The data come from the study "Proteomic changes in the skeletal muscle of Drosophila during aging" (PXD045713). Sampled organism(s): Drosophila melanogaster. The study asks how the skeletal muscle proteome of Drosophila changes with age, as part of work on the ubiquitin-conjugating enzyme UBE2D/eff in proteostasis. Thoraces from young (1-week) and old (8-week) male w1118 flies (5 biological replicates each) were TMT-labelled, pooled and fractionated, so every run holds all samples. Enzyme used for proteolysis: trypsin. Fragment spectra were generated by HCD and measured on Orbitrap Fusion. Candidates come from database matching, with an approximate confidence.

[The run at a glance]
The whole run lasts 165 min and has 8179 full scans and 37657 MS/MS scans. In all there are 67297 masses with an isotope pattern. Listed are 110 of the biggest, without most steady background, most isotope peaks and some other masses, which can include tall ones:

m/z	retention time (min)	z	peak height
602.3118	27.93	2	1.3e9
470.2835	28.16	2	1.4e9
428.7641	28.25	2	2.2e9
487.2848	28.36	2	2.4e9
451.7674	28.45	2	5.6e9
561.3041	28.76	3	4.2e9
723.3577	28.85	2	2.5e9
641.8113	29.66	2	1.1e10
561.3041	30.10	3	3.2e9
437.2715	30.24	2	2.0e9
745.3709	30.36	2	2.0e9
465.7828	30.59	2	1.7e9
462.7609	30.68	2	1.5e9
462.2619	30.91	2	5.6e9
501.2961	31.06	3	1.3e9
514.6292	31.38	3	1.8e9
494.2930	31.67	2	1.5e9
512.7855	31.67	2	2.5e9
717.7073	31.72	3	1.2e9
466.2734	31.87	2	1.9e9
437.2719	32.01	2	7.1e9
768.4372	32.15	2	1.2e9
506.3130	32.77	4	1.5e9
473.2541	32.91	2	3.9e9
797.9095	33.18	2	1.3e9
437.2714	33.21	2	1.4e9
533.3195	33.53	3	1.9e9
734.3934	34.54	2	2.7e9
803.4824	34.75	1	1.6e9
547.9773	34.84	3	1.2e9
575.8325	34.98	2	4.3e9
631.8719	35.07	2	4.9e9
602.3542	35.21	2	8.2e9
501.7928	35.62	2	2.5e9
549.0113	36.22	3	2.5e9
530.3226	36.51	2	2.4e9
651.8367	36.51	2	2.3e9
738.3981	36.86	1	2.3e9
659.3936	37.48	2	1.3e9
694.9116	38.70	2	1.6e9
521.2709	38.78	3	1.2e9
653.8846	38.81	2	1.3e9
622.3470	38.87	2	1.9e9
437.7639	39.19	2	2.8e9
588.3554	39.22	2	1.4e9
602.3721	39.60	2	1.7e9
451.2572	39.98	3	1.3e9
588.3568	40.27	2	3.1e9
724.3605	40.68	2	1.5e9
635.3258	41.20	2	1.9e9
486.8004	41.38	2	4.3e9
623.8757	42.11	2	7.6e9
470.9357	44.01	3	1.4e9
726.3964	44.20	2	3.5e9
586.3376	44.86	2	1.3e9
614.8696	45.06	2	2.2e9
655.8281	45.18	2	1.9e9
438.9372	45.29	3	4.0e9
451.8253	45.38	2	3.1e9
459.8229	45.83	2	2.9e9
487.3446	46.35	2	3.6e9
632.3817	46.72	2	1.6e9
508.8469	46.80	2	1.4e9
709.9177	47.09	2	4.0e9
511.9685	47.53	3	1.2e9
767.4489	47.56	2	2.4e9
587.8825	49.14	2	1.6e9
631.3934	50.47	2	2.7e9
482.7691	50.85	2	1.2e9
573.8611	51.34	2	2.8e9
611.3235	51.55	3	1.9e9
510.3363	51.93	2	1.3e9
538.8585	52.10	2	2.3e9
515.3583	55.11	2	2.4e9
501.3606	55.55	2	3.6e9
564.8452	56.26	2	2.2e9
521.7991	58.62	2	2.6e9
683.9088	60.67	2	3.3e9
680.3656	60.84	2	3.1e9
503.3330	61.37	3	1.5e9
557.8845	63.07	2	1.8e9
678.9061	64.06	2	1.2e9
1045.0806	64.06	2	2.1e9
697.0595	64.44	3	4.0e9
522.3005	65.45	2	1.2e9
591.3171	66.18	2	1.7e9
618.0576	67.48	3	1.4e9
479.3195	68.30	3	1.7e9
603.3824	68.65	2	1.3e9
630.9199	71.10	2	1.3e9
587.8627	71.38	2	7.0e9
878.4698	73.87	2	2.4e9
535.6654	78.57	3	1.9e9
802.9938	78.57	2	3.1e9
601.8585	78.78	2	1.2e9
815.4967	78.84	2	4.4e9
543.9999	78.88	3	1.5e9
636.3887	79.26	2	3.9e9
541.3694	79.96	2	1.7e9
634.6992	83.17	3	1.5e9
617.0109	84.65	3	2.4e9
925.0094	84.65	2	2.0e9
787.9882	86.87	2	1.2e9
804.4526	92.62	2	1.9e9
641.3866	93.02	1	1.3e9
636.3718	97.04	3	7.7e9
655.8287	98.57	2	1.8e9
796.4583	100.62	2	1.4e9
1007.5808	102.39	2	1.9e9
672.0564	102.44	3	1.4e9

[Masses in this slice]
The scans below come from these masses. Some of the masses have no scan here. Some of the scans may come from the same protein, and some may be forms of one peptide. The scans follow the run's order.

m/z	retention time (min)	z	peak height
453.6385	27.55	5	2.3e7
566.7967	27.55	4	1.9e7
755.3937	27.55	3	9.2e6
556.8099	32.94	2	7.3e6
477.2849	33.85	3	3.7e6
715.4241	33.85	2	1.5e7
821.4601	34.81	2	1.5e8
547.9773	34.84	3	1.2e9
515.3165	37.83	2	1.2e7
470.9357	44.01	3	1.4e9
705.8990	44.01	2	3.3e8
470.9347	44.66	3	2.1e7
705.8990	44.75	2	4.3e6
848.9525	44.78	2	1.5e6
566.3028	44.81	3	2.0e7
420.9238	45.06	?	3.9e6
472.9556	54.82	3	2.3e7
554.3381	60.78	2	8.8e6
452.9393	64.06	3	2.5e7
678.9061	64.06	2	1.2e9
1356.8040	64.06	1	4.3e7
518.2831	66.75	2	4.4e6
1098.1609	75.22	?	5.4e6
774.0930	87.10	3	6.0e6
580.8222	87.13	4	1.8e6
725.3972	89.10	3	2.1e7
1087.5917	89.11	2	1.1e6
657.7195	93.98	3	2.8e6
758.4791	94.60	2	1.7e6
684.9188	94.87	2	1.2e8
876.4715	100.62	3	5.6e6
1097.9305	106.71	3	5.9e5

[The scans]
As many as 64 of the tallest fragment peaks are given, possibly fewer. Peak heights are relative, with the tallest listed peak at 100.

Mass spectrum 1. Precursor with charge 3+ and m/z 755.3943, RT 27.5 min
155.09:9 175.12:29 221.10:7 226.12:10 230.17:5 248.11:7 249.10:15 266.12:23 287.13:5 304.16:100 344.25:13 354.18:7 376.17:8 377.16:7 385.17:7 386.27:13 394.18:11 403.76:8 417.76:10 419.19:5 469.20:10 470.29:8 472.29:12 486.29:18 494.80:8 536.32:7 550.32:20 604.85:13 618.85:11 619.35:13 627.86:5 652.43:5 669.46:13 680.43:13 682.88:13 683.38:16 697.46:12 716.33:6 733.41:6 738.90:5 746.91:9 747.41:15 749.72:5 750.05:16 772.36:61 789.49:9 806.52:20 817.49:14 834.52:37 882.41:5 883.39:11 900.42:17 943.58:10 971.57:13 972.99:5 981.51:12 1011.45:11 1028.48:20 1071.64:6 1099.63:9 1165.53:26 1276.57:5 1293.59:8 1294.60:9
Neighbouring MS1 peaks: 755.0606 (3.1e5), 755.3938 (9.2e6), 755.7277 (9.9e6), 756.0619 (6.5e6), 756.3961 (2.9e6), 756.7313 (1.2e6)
What each peak is:
175.12: y1
226.12: internal QP
230.17: whole tag
266.12: internal HQ
287.13: y2-NH3
304.16: y2
354.18: internal QQP
386.27: b1
394.18: internal QHQ
417.76: b5++
419.19: y3
469.20: internal PQQD
470.29: b2-NH3
486.29: b6++
550.32: b7++
618.85: b8++
619.35: b8++ isotope
669.46: a4
680.43: b4-NH3
682.88: b9++
683.38: b9++ isotope
697.46: b4
746.91: b10++
747.41: b10++ isotope
749.72: parent-NH3+++
772.36: y6
806.52: a5
817.49: b5-NH3
834.52: b5
882.41: y7-H2O
883.39: y7-NH3
900.42: y7
943.58: a6
971.57: b6
1011.45: y8-NH3
1028.48: y8
1071.64: a7
1099.63: b7
1165.53: y9
1276.57: y10-NH3
1293.59: y10
1294.60: y10 isotope
Interpretation: [TMT6plex]-RTPLHHQHQQPQQDER - 0.99

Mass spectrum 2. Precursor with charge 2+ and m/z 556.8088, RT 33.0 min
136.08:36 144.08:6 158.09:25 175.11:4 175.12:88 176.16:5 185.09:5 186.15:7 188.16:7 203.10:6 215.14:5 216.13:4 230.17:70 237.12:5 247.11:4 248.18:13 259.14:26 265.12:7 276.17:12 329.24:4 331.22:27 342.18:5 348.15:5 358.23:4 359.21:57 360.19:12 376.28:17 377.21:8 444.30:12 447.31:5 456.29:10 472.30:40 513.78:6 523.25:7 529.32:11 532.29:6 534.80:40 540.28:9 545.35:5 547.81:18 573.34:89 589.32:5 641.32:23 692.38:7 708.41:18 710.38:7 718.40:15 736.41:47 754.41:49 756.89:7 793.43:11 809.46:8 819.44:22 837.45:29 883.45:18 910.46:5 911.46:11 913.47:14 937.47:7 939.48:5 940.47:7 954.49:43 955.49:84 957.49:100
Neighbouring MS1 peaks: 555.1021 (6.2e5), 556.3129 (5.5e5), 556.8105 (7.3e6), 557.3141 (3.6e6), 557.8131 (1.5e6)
What each peak is:
136.08: imm(Y)
158.09: y1-NH3
175.11: internal TT-CO
175.12: y1
185.09: internal TT-H2O
203.10: internal TT
215.14: internal IT
230.17: whole tag
237.12: internal TY-CO
247.11: internal TY-H2O
259.14: y2-NH3
265.12: internal TY
276.17: y2
331.22: a1
359.21: b1
360.19: y3-NH3
377.21: y3
444.30: a2
472.30: b2
523.25: y4-NH3
540.28: y4
545.35: a3
547.81: parent-H2O++
573.34: b3
641.32: y5
708.41: a4
718.40: b4-H2O
736.41: b4
754.41: y6
809.46: a5
819.44: b5-H2O
837.45: b5
Interpretation: [TMT6plex]-EITYTTR - 0.75; alternatively [TMT6plex]-ELTYTTR - 0.25

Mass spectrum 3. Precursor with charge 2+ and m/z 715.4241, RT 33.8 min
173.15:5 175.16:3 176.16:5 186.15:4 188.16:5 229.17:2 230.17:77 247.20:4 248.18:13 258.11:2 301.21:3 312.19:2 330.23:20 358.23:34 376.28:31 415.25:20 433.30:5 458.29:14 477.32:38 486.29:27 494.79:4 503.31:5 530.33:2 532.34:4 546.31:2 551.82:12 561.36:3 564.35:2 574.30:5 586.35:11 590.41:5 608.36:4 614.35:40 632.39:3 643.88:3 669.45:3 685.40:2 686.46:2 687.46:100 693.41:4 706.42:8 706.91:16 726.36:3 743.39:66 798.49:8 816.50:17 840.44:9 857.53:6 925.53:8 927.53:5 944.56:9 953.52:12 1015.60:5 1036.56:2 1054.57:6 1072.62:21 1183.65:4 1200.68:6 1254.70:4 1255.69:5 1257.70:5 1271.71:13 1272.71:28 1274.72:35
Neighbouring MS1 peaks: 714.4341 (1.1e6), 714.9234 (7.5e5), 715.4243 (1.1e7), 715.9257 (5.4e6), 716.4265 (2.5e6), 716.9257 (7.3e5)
What each peak is:
230.17: whole tag
258.11: internal QE
312.19: internal PIT
330.23: a1
358.23: b1
376.28: y1
415.25: b2
458.29: a3
477.32: y2
486.29: b3
586.35: a4
590.41: y3
614.35: b4
669.45: y4-H2O
687.46: y4
706.42: parent-H2O++
706.91: parent-NH3++
726.36: b5-NH3
743.39: b5
798.49: y5-H2O
816.50: y5
840.44: b6
925.53: a7
927.53: y6-NH3
944.56: y6
953.52: b7
1015.60: y7
1036.56: b8-H2O
1054.57: b8
1072.62: y8
Interpretation: [TMT6plex]-QGAQEPITK[TMT6plex] - 0.99

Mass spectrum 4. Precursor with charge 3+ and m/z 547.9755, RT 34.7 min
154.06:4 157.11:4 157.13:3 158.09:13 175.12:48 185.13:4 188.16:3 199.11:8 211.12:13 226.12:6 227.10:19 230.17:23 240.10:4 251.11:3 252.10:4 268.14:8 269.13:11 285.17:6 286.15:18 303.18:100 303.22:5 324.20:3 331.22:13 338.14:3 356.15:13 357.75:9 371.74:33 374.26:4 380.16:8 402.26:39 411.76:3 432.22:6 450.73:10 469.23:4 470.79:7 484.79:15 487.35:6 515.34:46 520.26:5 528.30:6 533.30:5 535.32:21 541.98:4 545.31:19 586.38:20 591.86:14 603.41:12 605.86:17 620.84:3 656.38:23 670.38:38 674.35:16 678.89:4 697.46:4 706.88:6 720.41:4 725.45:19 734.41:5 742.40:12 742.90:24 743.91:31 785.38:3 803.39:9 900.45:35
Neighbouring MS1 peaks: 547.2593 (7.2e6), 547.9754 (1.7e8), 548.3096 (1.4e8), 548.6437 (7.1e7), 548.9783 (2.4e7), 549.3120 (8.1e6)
What each peak is:
157.11: y1-H2O
157.13: internal AL-CO
158.09: y1-NH3
175.12: y1
185.13: internal AL
199.11: internal PE-CO
227.10: internal PE
230.17: whole tag
285.17: y2-H2O
286.15: y2-NH3
303.18: y2
303.22: a1
331.22: b1
338.14: internal PEE-H2O
356.15: internal PEE
371.74: b5++
374.26: a2
402.26: b2
411.76: b6-NH3++
432.22: y3
450.73: y7++
469.23: internal PEEL
484.79: b7++
487.35: a3
515.34: b3
520.26: y8-NH3++
541.98: parent-H2O+++
545.31: y4
586.38: b4
605.86: b9++
620.84: y10++
670.38: b10++
674.35: y5
725.45: b5-NH3
734.41: b11++
785.38: y6-H2O
803.39: y6
900.45: y7
Interpretation: [TMT6plex]-TALARPEELEQR - 0.99

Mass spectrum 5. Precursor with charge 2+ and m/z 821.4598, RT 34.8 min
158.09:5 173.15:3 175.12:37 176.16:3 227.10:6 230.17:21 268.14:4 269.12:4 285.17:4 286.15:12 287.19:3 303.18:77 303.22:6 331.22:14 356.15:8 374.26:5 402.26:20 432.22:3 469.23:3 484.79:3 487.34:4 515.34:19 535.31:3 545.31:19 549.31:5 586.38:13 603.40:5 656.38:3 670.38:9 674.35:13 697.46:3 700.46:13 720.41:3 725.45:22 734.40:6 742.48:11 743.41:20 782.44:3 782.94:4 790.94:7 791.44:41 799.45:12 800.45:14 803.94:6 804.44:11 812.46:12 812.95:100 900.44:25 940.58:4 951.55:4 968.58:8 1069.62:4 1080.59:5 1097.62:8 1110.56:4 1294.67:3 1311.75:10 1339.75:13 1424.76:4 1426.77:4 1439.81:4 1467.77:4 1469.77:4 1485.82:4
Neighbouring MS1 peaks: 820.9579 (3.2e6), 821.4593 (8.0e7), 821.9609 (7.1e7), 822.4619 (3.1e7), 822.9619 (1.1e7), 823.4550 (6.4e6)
Same neutral mass as scan 4, in a different charge state and at about the same time. Recurring here: scan 4's b10++, b11++, y1, y2, y3, y4, y5 and y7.
What each peak is:
158.09: y1-NH3
175.12: y1
227.10: internal PE
230.17: whole tag
285.17: y2-H2O
286.15: y2-NH3
303.18: y2
303.22: a1
331.22: b1
356.15: internal PEE
374.26: a2
402.26: b2
432.22: y3
469.23: internal PEEL
484.79: b7++
487.34: a3
515.34: b3
545.31: y4
549.31: b8++
586.38: b4
670.38: b10++
674.35: y5
725.45: b5-NH3
734.40: b11++
742.48: b5
812.46: parent-H2O++
812.95: parent-NH3++
900.44: y7
940.58: a7
951.55: b7-NH3
968.58: b7
1069.62: a8
1080.59: b8-NH3
1097.62: b8
1110.56: y9-NH3
1294.67: y11-NH3
1311.75: a10
1339.75: b10
Interpretation: [TMT6plex]-TALARPEELEQR - 0.99

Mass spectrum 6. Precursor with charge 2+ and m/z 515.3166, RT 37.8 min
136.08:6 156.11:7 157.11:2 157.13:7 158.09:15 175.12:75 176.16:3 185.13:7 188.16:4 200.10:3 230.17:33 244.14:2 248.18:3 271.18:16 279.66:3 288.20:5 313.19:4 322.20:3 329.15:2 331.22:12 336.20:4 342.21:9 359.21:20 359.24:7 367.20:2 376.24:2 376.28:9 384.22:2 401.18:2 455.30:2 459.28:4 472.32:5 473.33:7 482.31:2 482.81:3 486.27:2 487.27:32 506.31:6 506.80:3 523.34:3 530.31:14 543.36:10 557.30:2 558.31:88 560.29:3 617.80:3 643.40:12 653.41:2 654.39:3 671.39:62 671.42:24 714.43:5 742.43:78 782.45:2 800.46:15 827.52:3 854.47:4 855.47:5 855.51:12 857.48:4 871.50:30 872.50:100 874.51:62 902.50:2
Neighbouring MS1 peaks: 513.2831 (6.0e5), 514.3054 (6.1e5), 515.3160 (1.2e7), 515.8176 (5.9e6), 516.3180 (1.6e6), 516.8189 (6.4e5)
What each peak is:
157.11: y1-H2O
157.13: internal AI-CO
158.09: y1-NH3
175.12: y1
185.13: internal AI
200.10: internal QA
230.17: whole tag
271.18: y2-NH3
288.20: y2
313.19: internal QAI
331.22: a1
342.21: y3-NH3
359.21: b1
359.24: y3
384.22: internal QAIA
455.30: y4-NH3
459.28: a2
472.32: y4
487.27: b2
506.31: parent-H2O++
506.80: parent-NH3++
530.31: a3
543.36: y5
558.31: b3
643.40: a4
654.39: y6-NH3
671.39: b4
671.42: y6
714.43: a5
742.43: b5
827.52: a6
855.51: b6
Interpretation: [TMT6plex]-EQAIALR - 0.99

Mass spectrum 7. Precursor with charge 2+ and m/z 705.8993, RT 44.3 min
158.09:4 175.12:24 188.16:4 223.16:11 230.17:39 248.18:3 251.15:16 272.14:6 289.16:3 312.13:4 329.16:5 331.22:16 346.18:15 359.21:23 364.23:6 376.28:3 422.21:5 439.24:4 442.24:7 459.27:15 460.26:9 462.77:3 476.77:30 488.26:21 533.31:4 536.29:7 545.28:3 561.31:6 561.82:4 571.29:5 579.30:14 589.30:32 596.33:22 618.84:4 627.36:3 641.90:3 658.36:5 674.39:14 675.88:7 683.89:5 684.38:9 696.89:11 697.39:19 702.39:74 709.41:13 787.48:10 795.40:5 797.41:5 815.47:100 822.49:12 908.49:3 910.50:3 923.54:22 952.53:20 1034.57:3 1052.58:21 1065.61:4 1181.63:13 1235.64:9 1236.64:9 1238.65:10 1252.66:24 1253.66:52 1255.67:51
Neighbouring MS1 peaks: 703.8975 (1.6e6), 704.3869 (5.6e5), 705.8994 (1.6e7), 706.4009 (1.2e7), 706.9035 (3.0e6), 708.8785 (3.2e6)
What each peak is:
158.09: y1-NH3
175.12: y1
223.16: internal IH-CO
230.17: whole tag
251.15: internal IH
272.14: y2-NH3
289.16: y2
329.16: y3-NH3
331.22: a1
346.18: y3
359.21: b1
364.23: internal LIH
422.21: internal HIGN
442.24: y4-NH3
459.27: y4
460.26: a2
476.77: b6++
488.26: b2
533.31: b7++
561.31: a3
561.82: b8++
571.29: b3-H2O
579.30: y5-NH3
589.30: b3
596.33: y5
618.84: b9++
674.39: a4
684.38: b4-H2O
696.89: parent-H2O++
697.39: parent-NH3++
702.39: b4
709.41: y6
787.48: a5
815.47: b5
822.49: y7
923.54: y8
952.53: b6
1034.57: y9-H2O
1052.58: y9
1065.61: b7
Interpretation: [TMT6plex]-EETLIHIGNR - 0.99

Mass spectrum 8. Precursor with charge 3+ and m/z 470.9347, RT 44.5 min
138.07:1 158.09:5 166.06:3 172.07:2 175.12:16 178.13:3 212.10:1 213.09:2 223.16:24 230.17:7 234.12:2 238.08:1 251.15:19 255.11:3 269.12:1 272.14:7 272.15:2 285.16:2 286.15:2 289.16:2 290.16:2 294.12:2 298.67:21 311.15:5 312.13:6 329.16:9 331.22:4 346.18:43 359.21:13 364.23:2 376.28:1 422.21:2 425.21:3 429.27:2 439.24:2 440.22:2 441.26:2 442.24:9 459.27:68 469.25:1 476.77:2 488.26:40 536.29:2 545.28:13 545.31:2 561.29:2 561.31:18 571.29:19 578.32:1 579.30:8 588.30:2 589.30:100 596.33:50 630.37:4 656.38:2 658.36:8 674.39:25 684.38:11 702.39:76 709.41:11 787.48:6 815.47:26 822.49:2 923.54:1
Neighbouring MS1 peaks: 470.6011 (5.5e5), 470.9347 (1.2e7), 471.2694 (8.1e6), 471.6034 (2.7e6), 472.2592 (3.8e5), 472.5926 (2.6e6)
The same neutral mass as scan 7, at another charge and at about the same time. Recurring here: that scan's y1, y2, y3, y4, y5, y6, y7 and y8.
What each peak is:
158.09: y1-NH3
172.07: internal GN
175.12: y1
223.16: internal IH-CO
230.17: whole tag
251.15: internal IH
272.14: y2-NH3
285.16: internal IGN
289.16: y2
298.67: y5++
329.16: y3-NH3
331.22: a1
346.18: y3
359.21: b1
364.23: internal LIH
422.21: internal HIGN
441.26: y4-H2O
442.24: y4-NH3
459.27: y4
476.77: b6++
488.26: b2
561.31: a3
571.29: b3-H2O
579.30: y5-NH3
589.30: b3
596.33: y5
674.39: a4
684.38: b4-H2O
702.39: b4
709.41: y6
787.48: a5
815.47: b5
822.49: y7
923.54: y8
Interpretation: [TMT6plex]-EETLIHIGNR - 0.99

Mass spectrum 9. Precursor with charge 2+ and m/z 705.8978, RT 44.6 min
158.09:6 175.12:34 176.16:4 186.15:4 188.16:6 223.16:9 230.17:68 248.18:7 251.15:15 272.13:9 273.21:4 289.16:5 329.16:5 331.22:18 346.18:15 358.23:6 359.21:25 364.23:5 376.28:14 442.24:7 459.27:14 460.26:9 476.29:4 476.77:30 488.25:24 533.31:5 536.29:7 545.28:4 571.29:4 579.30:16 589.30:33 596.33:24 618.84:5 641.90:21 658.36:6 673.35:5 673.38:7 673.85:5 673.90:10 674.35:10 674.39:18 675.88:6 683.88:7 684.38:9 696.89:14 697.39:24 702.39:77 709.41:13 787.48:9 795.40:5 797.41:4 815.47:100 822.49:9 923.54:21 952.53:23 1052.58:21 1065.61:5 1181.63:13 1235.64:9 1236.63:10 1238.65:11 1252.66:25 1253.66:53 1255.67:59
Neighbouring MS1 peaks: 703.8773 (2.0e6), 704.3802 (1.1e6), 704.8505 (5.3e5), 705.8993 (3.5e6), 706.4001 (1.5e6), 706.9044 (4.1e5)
The same neutral mass as scan 8, at another charge and at about the same time. Shared peaks include that scan's y1, y2, y3, y4, y5, y6, y7 and y8.
What each peak is:
158.09: y1-NH3
175.12: y1
223.16: internal IH-CO
230.17: whole tag
251.15: internal IH
272.13: y2-NH3
289.16: y2
329.16: y3-NH3
331.22: a1
346.18: y3
359.21: b1
364.23: internal LIH
442.24: y4-NH3
459.27: y4
460.26: a2
476.77: b6++
488.25: b2
533.31: b7++
571.29: b3-H2O
579.30: y5-NH3
589.30: b3
596.33: y5
618.84: b9++
674.39: a4
684.38: b4-H2O
696.89: parent-H2O++
697.39: parent-NH3++
702.39: b4
709.41: y6
787.48: a5
815.47: b5
822.49: y7
923.54: y8
952.53: b6
1052.58: y9
1065.61: b7
Interpretation: [TMT6plex]-EETLIHIGNR - 0.99

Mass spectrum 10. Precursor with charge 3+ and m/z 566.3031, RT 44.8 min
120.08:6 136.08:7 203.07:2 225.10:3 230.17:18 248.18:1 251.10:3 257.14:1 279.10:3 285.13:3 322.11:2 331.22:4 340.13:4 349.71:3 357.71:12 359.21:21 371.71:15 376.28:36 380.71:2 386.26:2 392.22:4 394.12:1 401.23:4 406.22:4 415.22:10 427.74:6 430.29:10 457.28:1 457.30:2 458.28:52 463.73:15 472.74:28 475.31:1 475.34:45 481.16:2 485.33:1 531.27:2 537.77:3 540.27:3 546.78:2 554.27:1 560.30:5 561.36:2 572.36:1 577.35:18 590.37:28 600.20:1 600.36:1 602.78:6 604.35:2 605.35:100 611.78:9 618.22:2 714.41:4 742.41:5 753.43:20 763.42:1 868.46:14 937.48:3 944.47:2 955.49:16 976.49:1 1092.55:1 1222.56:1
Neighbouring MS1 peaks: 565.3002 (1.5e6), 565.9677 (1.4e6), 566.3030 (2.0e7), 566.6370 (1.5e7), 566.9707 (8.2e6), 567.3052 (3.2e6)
What each peak is:
120.08: imm(F)
136.08: imm(Y)
203.07: internal SD
225.10: internal HS
230.17: whole tag
251.10: internal DY-CO
257.14: internal FH-CO
279.10: internal DY
285.13: internal FH
322.11: internal HSD-H2O
331.22: a1
340.13: internal HSD
359.21: b1
371.71: b4++
376.28: y1
394.12: internal DYD
406.22: b5-H2O++
415.22: b5++
430.29: a2
458.28: b2
463.73: b6-H2O++
472.74: b6++
475.34: y2
481.16: internal SDYD
537.77: y7-H2O++
546.78: y7++
554.27: b7++
560.30: parent-H2O+++
572.36: y3-H2O
577.35: a3
590.37: y3
602.78: b8-H2O++
605.35: b3
611.78: b8++
714.41: a4
742.41: b4
753.43: y4
868.46: y5
937.48: y6-H2O
944.47: b6
955.49: y6
1092.55: y7
1222.56: b8
Interpretation: [TMT6plex]-EVFHSDYDVK[TMT6plex] - 0.99

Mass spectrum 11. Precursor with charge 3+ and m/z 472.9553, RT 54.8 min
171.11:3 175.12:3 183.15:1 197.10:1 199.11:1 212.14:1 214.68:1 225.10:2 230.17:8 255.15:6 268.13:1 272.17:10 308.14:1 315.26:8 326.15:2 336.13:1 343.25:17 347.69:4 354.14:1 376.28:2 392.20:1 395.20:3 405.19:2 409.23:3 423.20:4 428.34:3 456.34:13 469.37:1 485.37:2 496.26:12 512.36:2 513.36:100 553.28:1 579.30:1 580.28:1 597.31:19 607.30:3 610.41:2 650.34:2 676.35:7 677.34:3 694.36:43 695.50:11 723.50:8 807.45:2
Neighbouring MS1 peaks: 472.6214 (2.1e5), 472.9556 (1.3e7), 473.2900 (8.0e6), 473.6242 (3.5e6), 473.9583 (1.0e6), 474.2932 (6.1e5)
What each peak is:
171.11: internal IG
175.12: y1
197.10: internal SH-CO
199.11: internal PT
225.10: internal SH
230.17: whole tag
255.15: y2-NH3
272.17: y2
308.14: internal TSH-H2O
315.26: a1
326.15: internal TSH
343.25: b1
347.69: y6++
392.20: y3-NH3
409.23: y3
423.20: internal PTSH
428.34: a2
456.34: b2
485.37: a3
496.26: y4
513.36: b3
579.30: y5-H2O
580.28: y5-NH3
597.31: y5
610.41: b4
676.35: y6-H2O
677.34: y6-NH3
694.36: y6
695.50: a5
723.50: b5
807.45: y7
Interpretation: [TMT6plex]-LIGPLPTSHPR - 0.99

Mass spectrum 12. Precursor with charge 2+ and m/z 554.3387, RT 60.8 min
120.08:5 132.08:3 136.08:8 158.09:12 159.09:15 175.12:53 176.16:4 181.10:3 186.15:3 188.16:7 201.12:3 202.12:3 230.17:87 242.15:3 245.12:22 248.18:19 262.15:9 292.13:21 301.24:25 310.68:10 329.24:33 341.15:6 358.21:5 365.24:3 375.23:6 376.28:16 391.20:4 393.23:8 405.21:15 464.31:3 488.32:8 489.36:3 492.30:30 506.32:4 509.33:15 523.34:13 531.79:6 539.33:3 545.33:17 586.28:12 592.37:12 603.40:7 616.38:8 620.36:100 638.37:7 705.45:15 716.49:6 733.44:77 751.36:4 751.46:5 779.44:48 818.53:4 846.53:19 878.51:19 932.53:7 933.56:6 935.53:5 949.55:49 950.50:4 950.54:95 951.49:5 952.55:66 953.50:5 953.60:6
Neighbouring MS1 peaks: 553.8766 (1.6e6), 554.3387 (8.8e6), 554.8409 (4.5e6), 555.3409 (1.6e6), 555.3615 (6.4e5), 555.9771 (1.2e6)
What each peak is:
136.08: imm(Y)
158.09: y1-NH3
175.12: y1
201.12: internal IS
230.17: whole tag
242.15: internal QL
245.12: y2-NH3
262.15: y2
292.13: internal YQ
301.24: a1
329.24: b1
358.21: y3-NH3
375.23: y3
405.21: internal YQL
464.31: a2
488.32: y4
492.30: b2
545.33: parent-H2O++
592.37: a3
616.38: y5
620.36: b3
705.45: a4
733.44: b4
779.44: y6
818.53: a5
846.53: b5
933.56: b6
Interpretation: [TMT6plex]-VYQLISR - 0.99

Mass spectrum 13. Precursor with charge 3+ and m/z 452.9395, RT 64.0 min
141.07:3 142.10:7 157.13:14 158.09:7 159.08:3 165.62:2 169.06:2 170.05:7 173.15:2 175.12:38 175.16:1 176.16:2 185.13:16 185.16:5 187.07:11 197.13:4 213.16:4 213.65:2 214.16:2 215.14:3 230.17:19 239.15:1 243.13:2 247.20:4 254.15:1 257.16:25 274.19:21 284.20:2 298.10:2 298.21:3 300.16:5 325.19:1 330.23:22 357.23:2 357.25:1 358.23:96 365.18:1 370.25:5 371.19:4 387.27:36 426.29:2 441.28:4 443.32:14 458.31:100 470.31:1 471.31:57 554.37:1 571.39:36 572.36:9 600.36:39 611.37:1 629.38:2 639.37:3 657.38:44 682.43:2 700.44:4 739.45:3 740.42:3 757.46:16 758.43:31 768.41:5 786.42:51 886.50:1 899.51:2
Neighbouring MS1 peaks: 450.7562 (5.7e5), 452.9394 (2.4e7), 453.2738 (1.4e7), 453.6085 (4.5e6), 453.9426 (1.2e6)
What each peak is:
157.13: internal IA-CO
158.09: y1-NH3
159.08: internal EG-CO
169.06: internal EG-H2O
175.12: y1
185.13: internal IA
185.16: internal IV-CO
187.07: internal EG
213.16: internal IV
215.14: internal LE-CO
230.17: whole tag
243.13: internal LE
257.16: y2-NH3
274.19: y2
284.20: internal AIV
298.21: internal IAI
300.16: internal LEG
330.23: a1
358.23: b1
370.25: y3-NH3
371.19: internal GEIA
387.27: y3
441.28: y4-NH3
443.32: a2
458.31: y4
471.31: b2
554.37: y5-NH3
571.39: y5
572.36: a3
600.36: b3
629.38: a4
639.37: b4-H2O
657.38: b4
682.43: y6-H2O
700.44: y6
739.45: y7-H2O
757.46: y7
758.43: a5
768.41: b5-H2O
786.42: b5
886.50: y8
899.51: b6
Interpretation: [TMT6plex]-QLEGEIAIVR - 0.99

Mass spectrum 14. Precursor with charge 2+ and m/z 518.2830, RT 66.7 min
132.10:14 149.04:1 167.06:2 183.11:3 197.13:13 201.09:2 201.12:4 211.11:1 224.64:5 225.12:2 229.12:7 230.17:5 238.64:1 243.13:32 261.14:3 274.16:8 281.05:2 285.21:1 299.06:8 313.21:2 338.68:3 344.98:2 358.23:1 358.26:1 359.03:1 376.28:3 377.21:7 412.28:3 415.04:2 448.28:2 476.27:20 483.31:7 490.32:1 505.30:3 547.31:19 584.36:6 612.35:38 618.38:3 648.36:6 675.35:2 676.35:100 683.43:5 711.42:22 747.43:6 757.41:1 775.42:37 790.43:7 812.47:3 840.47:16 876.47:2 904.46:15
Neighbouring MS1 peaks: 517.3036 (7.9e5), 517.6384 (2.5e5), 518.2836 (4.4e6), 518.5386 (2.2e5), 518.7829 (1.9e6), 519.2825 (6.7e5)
What each peak is:
132.10: y1
201.09: internal AE
201.12: internal EV-CO
211.11: internal EV-H2O
229.12: internal EV
230.17: whole tag
243.13: y2-H2O
261.14: y2
377.21: b1
412.28: b2-CH4SO
448.28: a2
476.27: b2
483.31: b3-CH4SO
547.31: b3
612.35: b4-CH4SO
648.36: a4
676.35: b4
711.42: b5-CH4SO
747.43: a5
757.41: b5-H2O
775.42: b5
840.47: b6-CH4SO
876.47: a6
904.46: b6
Interpretation: [TMT6plex]-M[Oxidation]VAEVEL - 0.99

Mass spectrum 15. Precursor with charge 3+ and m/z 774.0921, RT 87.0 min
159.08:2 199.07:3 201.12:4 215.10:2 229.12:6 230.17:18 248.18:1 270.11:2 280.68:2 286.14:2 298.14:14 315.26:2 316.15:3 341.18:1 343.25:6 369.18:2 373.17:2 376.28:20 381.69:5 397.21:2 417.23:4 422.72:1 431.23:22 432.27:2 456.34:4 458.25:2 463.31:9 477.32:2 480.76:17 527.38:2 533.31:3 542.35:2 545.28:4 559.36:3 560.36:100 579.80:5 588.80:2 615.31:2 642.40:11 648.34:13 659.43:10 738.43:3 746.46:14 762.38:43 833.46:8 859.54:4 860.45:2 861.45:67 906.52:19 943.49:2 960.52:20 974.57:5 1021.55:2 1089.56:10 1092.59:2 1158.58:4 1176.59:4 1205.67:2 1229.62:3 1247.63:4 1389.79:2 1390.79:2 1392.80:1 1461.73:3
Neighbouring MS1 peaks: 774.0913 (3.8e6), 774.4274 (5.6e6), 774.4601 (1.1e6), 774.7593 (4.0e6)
What each peak is:
159.08: internal SA
201.12: internal IS
215.10: internal VD
229.12: internal VE
230.17: whole tag
280.68: y3++
286.14: internal AVD
298.14: internal VES-H2O
316.15: internal VES
373.17: internal SAVD
376.28: y1
432.27: b2
463.31: y2
533.31: b3
542.35: y3-H2O
560.36: y3
642.40: y4-NH3
648.34: b4
659.43: y4
746.46: y5
762.38: b5
833.46: a6
859.54: y6
861.45: b6
943.49: b7-NH3
960.52: b7
974.57: y7
1089.56: b8
1158.58: b9-H2O
1176.59: b9
1229.62: b10-H2O
1247.63: b10
1461.73: b12
Interpretation: [TMT6plex]-TTTDNVVESAVDISVPSK[TMT6plex] - 0.99
Likely interfering peptide: [TMT6plex]-LLADPAGGFTK[TMT6plex], charge 2, m/z 774.46; its peaks: b2 456.34, y2 477.32, b3 527.38, y5 738.43, y7 906.52, y8 1021.55, y9 1092.59, y10 1205.67

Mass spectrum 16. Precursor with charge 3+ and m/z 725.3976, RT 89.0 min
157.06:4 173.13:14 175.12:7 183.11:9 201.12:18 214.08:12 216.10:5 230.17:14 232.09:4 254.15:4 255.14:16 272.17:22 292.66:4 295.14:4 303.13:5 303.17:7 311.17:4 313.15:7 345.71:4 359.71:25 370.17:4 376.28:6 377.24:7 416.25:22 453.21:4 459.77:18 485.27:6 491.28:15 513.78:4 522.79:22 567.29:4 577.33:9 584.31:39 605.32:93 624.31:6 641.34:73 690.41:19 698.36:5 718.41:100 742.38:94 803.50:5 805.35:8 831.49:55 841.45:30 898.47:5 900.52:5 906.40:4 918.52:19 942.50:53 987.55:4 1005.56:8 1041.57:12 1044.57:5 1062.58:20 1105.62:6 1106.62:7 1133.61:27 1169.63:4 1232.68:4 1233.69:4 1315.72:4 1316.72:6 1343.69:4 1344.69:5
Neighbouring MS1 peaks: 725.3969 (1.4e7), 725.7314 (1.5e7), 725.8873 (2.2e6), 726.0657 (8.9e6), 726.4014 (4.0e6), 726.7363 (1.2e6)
What each peak is:
173.13: internal LS-CO
175.12: y1
183.11: internal LS-H2O
201.12: internal LS
214.08: internal SSG-H2O
216.10: internal SQ
230.17: whole tag
232.09: internal SSG
255.14: y2-NH3
272.17: y2
292.66: y5++
295.14: internal PSQ-H2O
303.13: internal SSGA
313.15: internal PSQ
370.17: internal GPSQ
377.24: b1
491.28: b2
567.29: y5-NH3
577.33: a3
584.31: y5
605.32: b3
624.31: y6-NH3
641.34: y6
690.41: a4
718.41: b4
742.38: y7
803.50: a5
831.49: b5
841.45: y8
900.52: b6-H2O
918.52: b6
942.50: y9
987.55: b7-H2O
1005.56: b7
1041.57: y10
1044.57: b8-H2O
1062.58: b8
1105.62: a9
1106.62: a9 isotope
1133.61: b9
1169.63: y12
1232.68: b10
1233.69: b10 isotope
1315.72: b11-H2O
1316.72: b11-H2O isotope
1343.69: y14
1344.69: y14 isotope
Interpretation: [TMT6plex]-FNNLLSSGAVTVTGPSQPR - 0.99

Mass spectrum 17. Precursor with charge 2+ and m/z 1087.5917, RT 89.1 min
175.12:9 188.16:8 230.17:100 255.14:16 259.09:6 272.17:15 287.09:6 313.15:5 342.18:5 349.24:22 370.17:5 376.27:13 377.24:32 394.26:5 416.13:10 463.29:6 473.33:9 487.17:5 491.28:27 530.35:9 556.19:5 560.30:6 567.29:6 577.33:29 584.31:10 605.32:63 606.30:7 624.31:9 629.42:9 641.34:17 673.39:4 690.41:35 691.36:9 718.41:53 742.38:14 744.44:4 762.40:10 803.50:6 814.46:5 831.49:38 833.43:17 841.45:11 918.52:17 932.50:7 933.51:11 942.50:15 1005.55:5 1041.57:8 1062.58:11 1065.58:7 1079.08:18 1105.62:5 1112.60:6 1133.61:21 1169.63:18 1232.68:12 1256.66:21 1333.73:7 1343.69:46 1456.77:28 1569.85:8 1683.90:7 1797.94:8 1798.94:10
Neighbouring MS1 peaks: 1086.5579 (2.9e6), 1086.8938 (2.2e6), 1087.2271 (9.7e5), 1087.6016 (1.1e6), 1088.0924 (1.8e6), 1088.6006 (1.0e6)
Same neutral mass as scan 16, in a different charge state and at about the same time. The peaks in common include that scan's y5, y6, y7, y8, y9, y10, y12 and y14.
What each peak is:
175.12: y1
230.17: whole tag
255.14: y2-NH3
272.17: y2
313.15: internal PSQ
342.18: internal NNL
349.24: a1
370.17: internal GPSQ
377.24: b1
463.29: a2
491.28: b2
567.29: y5-NH3
577.33: a3
584.31: y5
605.32: b3
624.31: y6-NH3
641.34: y6
690.41: a4
718.41: b4
742.38: y7
803.50: a5
814.46: b5-NH3
831.49: b5
841.45: y8
918.52: b6
942.50: y9
1005.55: b7
1041.57: y10
1062.58: b8
1079.08: parent-NH3++
1105.62: a9
1112.60: y11
1133.61: b9
1169.63: y12
1232.68: b10
1256.66: y13
1333.73: b11
1343.69: y14
1456.77: y15
1569.85: y16
1683.90: y17
1797.94: y18
1798.94: y18 isotope
Interpretation: [TMT6plex]-FNNLLSSGAVTVTGPSQPR - 0.99
Likely interfering peptide: [TMT6plex]-FAENAAVSEATVEAGIPDGHM[Oxidation]GLDVGPK[TMT6plex], charge 3, m/z 1086.22; its peaks: y1 376.27, y2 473.33, y3 530.35, y4 629.42, b4 691.36, y5 744.44, b5 762.40, b6 833.43, b7 932.50

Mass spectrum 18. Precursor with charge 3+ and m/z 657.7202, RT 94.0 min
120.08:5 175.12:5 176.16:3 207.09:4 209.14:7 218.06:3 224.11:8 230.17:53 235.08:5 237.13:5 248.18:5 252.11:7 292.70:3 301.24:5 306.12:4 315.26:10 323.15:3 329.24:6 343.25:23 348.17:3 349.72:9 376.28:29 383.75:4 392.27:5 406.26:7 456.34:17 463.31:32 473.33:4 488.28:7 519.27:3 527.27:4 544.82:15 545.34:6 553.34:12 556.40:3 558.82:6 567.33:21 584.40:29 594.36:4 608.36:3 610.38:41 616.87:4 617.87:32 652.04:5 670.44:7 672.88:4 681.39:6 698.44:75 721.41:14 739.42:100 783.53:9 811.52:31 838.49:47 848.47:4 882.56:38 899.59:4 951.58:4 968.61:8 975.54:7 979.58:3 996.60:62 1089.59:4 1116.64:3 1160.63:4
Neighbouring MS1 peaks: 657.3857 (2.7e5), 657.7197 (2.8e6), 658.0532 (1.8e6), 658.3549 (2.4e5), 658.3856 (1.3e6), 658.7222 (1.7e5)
What each peak is:
120.08: imm(F)
209.14: internal HV-CO
224.11: internal NH-CO
230.17: whole tag
237.13: internal HV
252.11: internal NH
315.26: a1
323.15: internal ANH
343.25: b1
376.28: y1
456.34: b2
463.31: y2
488.28: y6++
556.40: a3
558.82: b8-NH3++
567.33: b8++
584.40: b3
608.36: b9-NH3++
610.38: y3
616.87: b9++
652.04: parent-NH3+++
670.44: a4
672.88: b10-NH3++
681.39: b10++
698.44: b4
721.41: y4-H2O
739.42: y4
783.53: a5
811.52: b5
838.49: y5
882.56: b6
968.61: a7
975.54: y6
979.58: b7-NH3
996.60: b7
1089.59: y7
1116.64: b8-NH3
1160.63: y8
Interpretation: [TMT6plex]-ILQNIANHVEFSK[TMT6plex] - 0.99

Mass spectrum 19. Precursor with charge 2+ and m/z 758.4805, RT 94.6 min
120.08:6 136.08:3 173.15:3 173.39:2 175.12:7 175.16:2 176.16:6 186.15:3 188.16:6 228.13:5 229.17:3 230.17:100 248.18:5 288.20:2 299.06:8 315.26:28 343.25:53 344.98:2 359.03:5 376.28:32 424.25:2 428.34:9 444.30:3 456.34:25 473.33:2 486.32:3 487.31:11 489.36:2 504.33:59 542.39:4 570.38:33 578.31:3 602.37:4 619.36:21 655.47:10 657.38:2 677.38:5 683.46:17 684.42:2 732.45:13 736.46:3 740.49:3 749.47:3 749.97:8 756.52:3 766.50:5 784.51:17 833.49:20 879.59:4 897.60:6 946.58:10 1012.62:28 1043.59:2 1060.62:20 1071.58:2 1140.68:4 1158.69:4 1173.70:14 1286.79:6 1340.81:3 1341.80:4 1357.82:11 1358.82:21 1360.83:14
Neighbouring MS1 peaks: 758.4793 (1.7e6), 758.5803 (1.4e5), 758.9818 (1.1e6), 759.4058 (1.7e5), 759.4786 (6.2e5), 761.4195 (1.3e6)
What each peak is:
228.13: internal IN
230.17: whole tag
315.26: a1
343.25: b1
376.28: y1
428.34: a2
456.34: b2
486.32: y2-H2O
487.31: y2-NH3
504.33: y2
542.39: a3
570.38: b3
619.36: y3
655.47: a4
683.46: b4
732.45: y4
749.47: parent-H2O++
749.97: parent-NH3++
756.52: a5
766.50: b5-H2O
784.51: b5
833.49: y5
879.59: b6-H2O
897.60: b6
946.58: y6
1012.62: b7
1043.59: y7-NH3
1060.62: y7
1140.68: b8
1173.70: y8
Interpretation: [TMT6plex]-LINLTIDQK[TMT6plex] - 0.99

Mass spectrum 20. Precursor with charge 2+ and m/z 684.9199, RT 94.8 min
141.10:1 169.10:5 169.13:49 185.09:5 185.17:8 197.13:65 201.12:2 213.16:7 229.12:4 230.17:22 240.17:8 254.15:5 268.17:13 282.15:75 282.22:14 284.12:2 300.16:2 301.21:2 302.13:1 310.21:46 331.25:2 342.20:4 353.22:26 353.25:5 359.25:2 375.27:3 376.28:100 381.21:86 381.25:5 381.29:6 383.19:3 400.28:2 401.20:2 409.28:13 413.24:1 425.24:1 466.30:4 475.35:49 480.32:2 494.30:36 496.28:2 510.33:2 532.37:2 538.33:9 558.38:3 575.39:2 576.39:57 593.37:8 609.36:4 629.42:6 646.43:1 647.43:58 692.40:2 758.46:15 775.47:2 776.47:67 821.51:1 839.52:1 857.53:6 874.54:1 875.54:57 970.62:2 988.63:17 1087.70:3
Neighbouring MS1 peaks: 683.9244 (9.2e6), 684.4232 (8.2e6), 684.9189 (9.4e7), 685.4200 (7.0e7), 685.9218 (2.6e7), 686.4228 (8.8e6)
What each peak is:
141.10: internal AP-CO
169.10: internal AP
169.13: internal PV-CO
185.09: b2
185.17: internal VI-CO
197.13: internal PV
201.12: internal TV
213.16: internal VI
229.12: internal VE
230.17: whole tag
254.15: a3
268.17: internal APV
282.15: b3
284.12: internal EAT-H2O
300.16: internal VEA
302.13: internal EAT
310.21: internal PVI
342.20: internal IVE
353.22: a4
359.25: y1-NH3
376.28: y1
381.21: b4
381.25: internal APVI
401.20: internal VEAT
409.28: internal PVIV
413.24: internal IVEA
466.30: a5
475.35: y2
494.30: b5
538.33: internal PVIVE
558.38: y3-H2O
576.39: y3
593.37: b6
609.36: internal PVIVEA
629.42: y4-H2O
647.43: y4
758.46: y5-H2O
776.47: y5
857.53: y6-H2O
875.54: y6
970.62: y7-H2O
988.63: y7
1087.70: y8
Interpretation: [Acetyl]-AAPVIVEATVK[TMT6plex] - 0.99

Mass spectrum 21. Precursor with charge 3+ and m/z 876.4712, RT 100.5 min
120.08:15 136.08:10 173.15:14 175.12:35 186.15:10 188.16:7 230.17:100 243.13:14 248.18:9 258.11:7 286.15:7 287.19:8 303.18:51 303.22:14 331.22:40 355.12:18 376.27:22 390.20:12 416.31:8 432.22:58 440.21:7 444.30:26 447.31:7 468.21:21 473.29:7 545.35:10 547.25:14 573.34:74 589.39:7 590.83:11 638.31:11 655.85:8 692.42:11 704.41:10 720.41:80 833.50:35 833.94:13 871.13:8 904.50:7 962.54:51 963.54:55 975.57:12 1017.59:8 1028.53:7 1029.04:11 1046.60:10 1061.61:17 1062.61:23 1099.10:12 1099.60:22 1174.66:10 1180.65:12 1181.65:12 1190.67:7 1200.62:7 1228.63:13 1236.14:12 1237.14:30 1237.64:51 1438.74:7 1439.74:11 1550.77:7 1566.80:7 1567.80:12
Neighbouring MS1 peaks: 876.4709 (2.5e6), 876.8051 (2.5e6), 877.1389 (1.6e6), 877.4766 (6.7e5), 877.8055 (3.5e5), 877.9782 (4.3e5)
What each peak is:
120.08: imm(F)
136.08: imm(Y)
175.12: y1
230.17: whole tag
243.13: internal LE
258.11: internal QE
286.15: y2-NH3
303.18: y2
303.22: a1
331.22: b1
390.20: internal LEF
416.31: a2
432.22: y3
444.30: b2
473.29: internal K[TMT6plex]D
545.35: a3
547.25: y4
573.34: b3
590.83: y7++
692.42: a4
720.41: b4
833.50: b5
904.50: y5
962.54: b6
963.54: b6 isotope
1017.59: y6
1061.61: b7
1180.65: y7
1181.65: y7 isotope
1438.74: y9
1439.74: y9 isotope
1566.80: y10
1567.80: y10 isotope
Interpretation: [TMT6plex]-TLEFIEVQEEYIK[TMT6plex]DEQR - 0.99

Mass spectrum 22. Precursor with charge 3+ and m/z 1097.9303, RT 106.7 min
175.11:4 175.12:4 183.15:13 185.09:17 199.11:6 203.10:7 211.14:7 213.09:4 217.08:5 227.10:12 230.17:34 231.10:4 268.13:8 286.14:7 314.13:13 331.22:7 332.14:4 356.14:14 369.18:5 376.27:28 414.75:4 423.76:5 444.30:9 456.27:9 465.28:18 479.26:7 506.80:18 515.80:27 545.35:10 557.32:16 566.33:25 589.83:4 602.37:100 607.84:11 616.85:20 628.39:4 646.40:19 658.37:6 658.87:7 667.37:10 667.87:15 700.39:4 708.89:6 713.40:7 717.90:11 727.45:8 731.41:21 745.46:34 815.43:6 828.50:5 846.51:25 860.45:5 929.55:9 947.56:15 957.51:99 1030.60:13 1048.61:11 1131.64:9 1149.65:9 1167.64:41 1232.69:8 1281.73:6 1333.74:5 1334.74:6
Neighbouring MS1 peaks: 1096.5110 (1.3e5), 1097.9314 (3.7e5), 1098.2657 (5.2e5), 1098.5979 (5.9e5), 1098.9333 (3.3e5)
What each peak is:
175.11: internal TT-CO
183.15: internal LP-CO
185.09: internal TT-H2O
199.11: internal PE-CO
203.10: internal TT
211.14: internal LP
213.09: internal TE-H2O
217.08: internal SE
227.10: internal PE
230.17: whole tag
231.10: internal TE
314.13: internal TTE-H2O
331.22: b1
332.14: internal TTE
356.14: internal PEE
376.27: y1
444.30: b2
479.26: y6++
545.35: b3
602.37: y3
628.39: b4-H2O
646.40: b4
713.40: y4-H2O
727.45: b5-H2O
731.41: y4
745.46: b5
828.50: b6-H2O
846.51: b6
860.45: y5
929.55: b7-H2O
947.56: b7
957.51: y6
1030.60: b8-H2O
1048.61: b8
1131.64: b9-H2O
1149.65: b9
1167.64: y8
1232.69: b10-H2O
1333.74: b11-H2O
1334.74: b11-H2O isotope
Interpretation: [TMT6plex]-TITTVTTTTTTTETISELPIPEEPEK[TMT6plex] - 0.99

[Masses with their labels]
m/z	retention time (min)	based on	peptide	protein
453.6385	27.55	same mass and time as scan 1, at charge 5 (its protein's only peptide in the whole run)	[TMT6plex]-RTPLHHQHQQPQQDER	Zasp52 (or a close relative) (rests on one peptide)
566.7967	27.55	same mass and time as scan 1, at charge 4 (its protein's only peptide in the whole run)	[TMT6plex]-RTPLHHQHQQPQQDER	Zasp52 (or a close relative) (rests on one peptide)
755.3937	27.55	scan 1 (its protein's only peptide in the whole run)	[TMT6plex]-RTPLHHQHQQPQQDER	Zasp52 (or a close relative) (rests on one peptide)
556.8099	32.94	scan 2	[TMT6plex]-EITYTTR (I or L uncertain)	Glyoxylate reductase/hydroxypyruvate reductase (Q8MR05)
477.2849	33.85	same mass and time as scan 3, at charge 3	[TMT6plex]-QGAQEPITK[TMT6plex]	Msp300
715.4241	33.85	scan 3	[TMT6plex]-QGAQEPITK[TMT6plex]	Msp300
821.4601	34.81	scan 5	[TMT6plex]-TALARPEELEQR	ND-18
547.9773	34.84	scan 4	[TMT6plex]-TALARPEELEQR	ND-18
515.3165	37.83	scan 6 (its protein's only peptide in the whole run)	[TMT6plex]-EQAIALR	Obp56e-RA (rests on one peptide)
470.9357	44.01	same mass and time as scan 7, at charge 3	[TMT6plex]-EETLIHIGNR	Ogdh1
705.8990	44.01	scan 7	[TMT6plex]-EETLIHIGNR	Ogdh1
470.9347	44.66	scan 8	[TMT6plex]-EETLIHIGNR	Ogdh1
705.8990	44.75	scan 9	[TMT6plex]-EETLIHIGNR	Ogdh1
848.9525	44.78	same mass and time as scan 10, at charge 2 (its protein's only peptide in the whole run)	[TMT6plex]-EVFHSDYDVK[TMT6plex]	RanGAP (rests on one peptide)
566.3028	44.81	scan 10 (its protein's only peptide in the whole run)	[TMT6plex]-EVFHSDYDVK[TMT6plex]	RanGAP (rests on one peptide)
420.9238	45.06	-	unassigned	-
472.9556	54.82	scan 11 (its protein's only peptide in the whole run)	[TMT6plex]-LIGPLPTSHPR	pst (rests on one peptide)
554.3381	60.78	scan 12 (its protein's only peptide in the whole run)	[TMT6plex]-VYQLISR	msn (rests on one peptide)
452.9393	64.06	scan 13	[TMT6plex]-QLEGEIAIVR	Ogdh1
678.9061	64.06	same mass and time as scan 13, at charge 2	[TMT6plex]-QLEGEIAIVR	Ogdh1
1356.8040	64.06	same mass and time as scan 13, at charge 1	[TMT6plex]-QLEGEIAIVR	Ogdh1
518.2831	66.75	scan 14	[TMT6plex]-M[Oxidation]VAEVEL	Glyoxylate reductase/hydroxypyruvate reductase (Q8MR05)
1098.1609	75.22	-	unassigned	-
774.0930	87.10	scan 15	[TMT6plex]-TTTDNVVESAVDISVPSK[TMT6plex]	Msp300
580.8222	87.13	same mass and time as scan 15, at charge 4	[TMT6plex]-TTTDNVVESAVDISVPSK[TMT6plex]	Msp300
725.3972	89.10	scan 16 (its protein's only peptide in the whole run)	[TMT6plex]-FNNLLSSGAVTVTGPSQPR	pzg (rests on one peptide)
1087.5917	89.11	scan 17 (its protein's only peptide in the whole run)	[TMT6plex]-FNNLLSSGAVTVTGPSQPR	pzg (rests on one peptide)
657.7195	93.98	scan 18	[TMT6plex]-ILQNIANHVEFSK[TMT6plex]	Nf1
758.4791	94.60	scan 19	[TMT6plex]-LINLTIDQK[TMT6plex]	Nf1
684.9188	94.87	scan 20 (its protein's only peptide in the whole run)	[Acetyl]-AAPVIVEATVK[TMT6plex]	palmitoyl-protein hydrolase (C0PV64) (rests on one peptide)
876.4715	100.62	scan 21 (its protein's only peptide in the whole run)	[TMT6plex]-TLEFIEVQEEYIK[TMT6plex]DEQR	26S proteasome regulatory subunit 6B (E1UIA5) (rests on one peptide)
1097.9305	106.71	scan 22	[TMT6plex]-TITTVTTTTTTTETISELPIPEEPEK[TMT6plex]	Msp300

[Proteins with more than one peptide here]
- Scans 2 and 14: 2 peptides of Glyoxylate reductase/hydroxypyruvate reductase (CG1236, Q8MR05). These scans cover residues 213-219 and 356-362 of its 362 residues.
- Scans 3, 15 and 22: 3 peptides of Muscle-specific protein 300 kDa, isoform G (Msp300, M9MRJ4). These scans cover residues 1208-1225, 5179-5187 and 8621-8646 of its 13540 residues.
- Scans 7, 8, 9 and 13: 2 peptides of 2-oxoglutarate dehydrogenase, mitochondrial (Ogdh1, Q8IQQ0). These scans cover residues 611-620 and 921-930 of its 1017 residues.
- Scans 18 and 19: 2 peptides of Neurofibromin 1, isoform B (Nf1, Q9VBJ2). These scans cover residues 1469-1481 and 2009-2017 of its 2802 residues.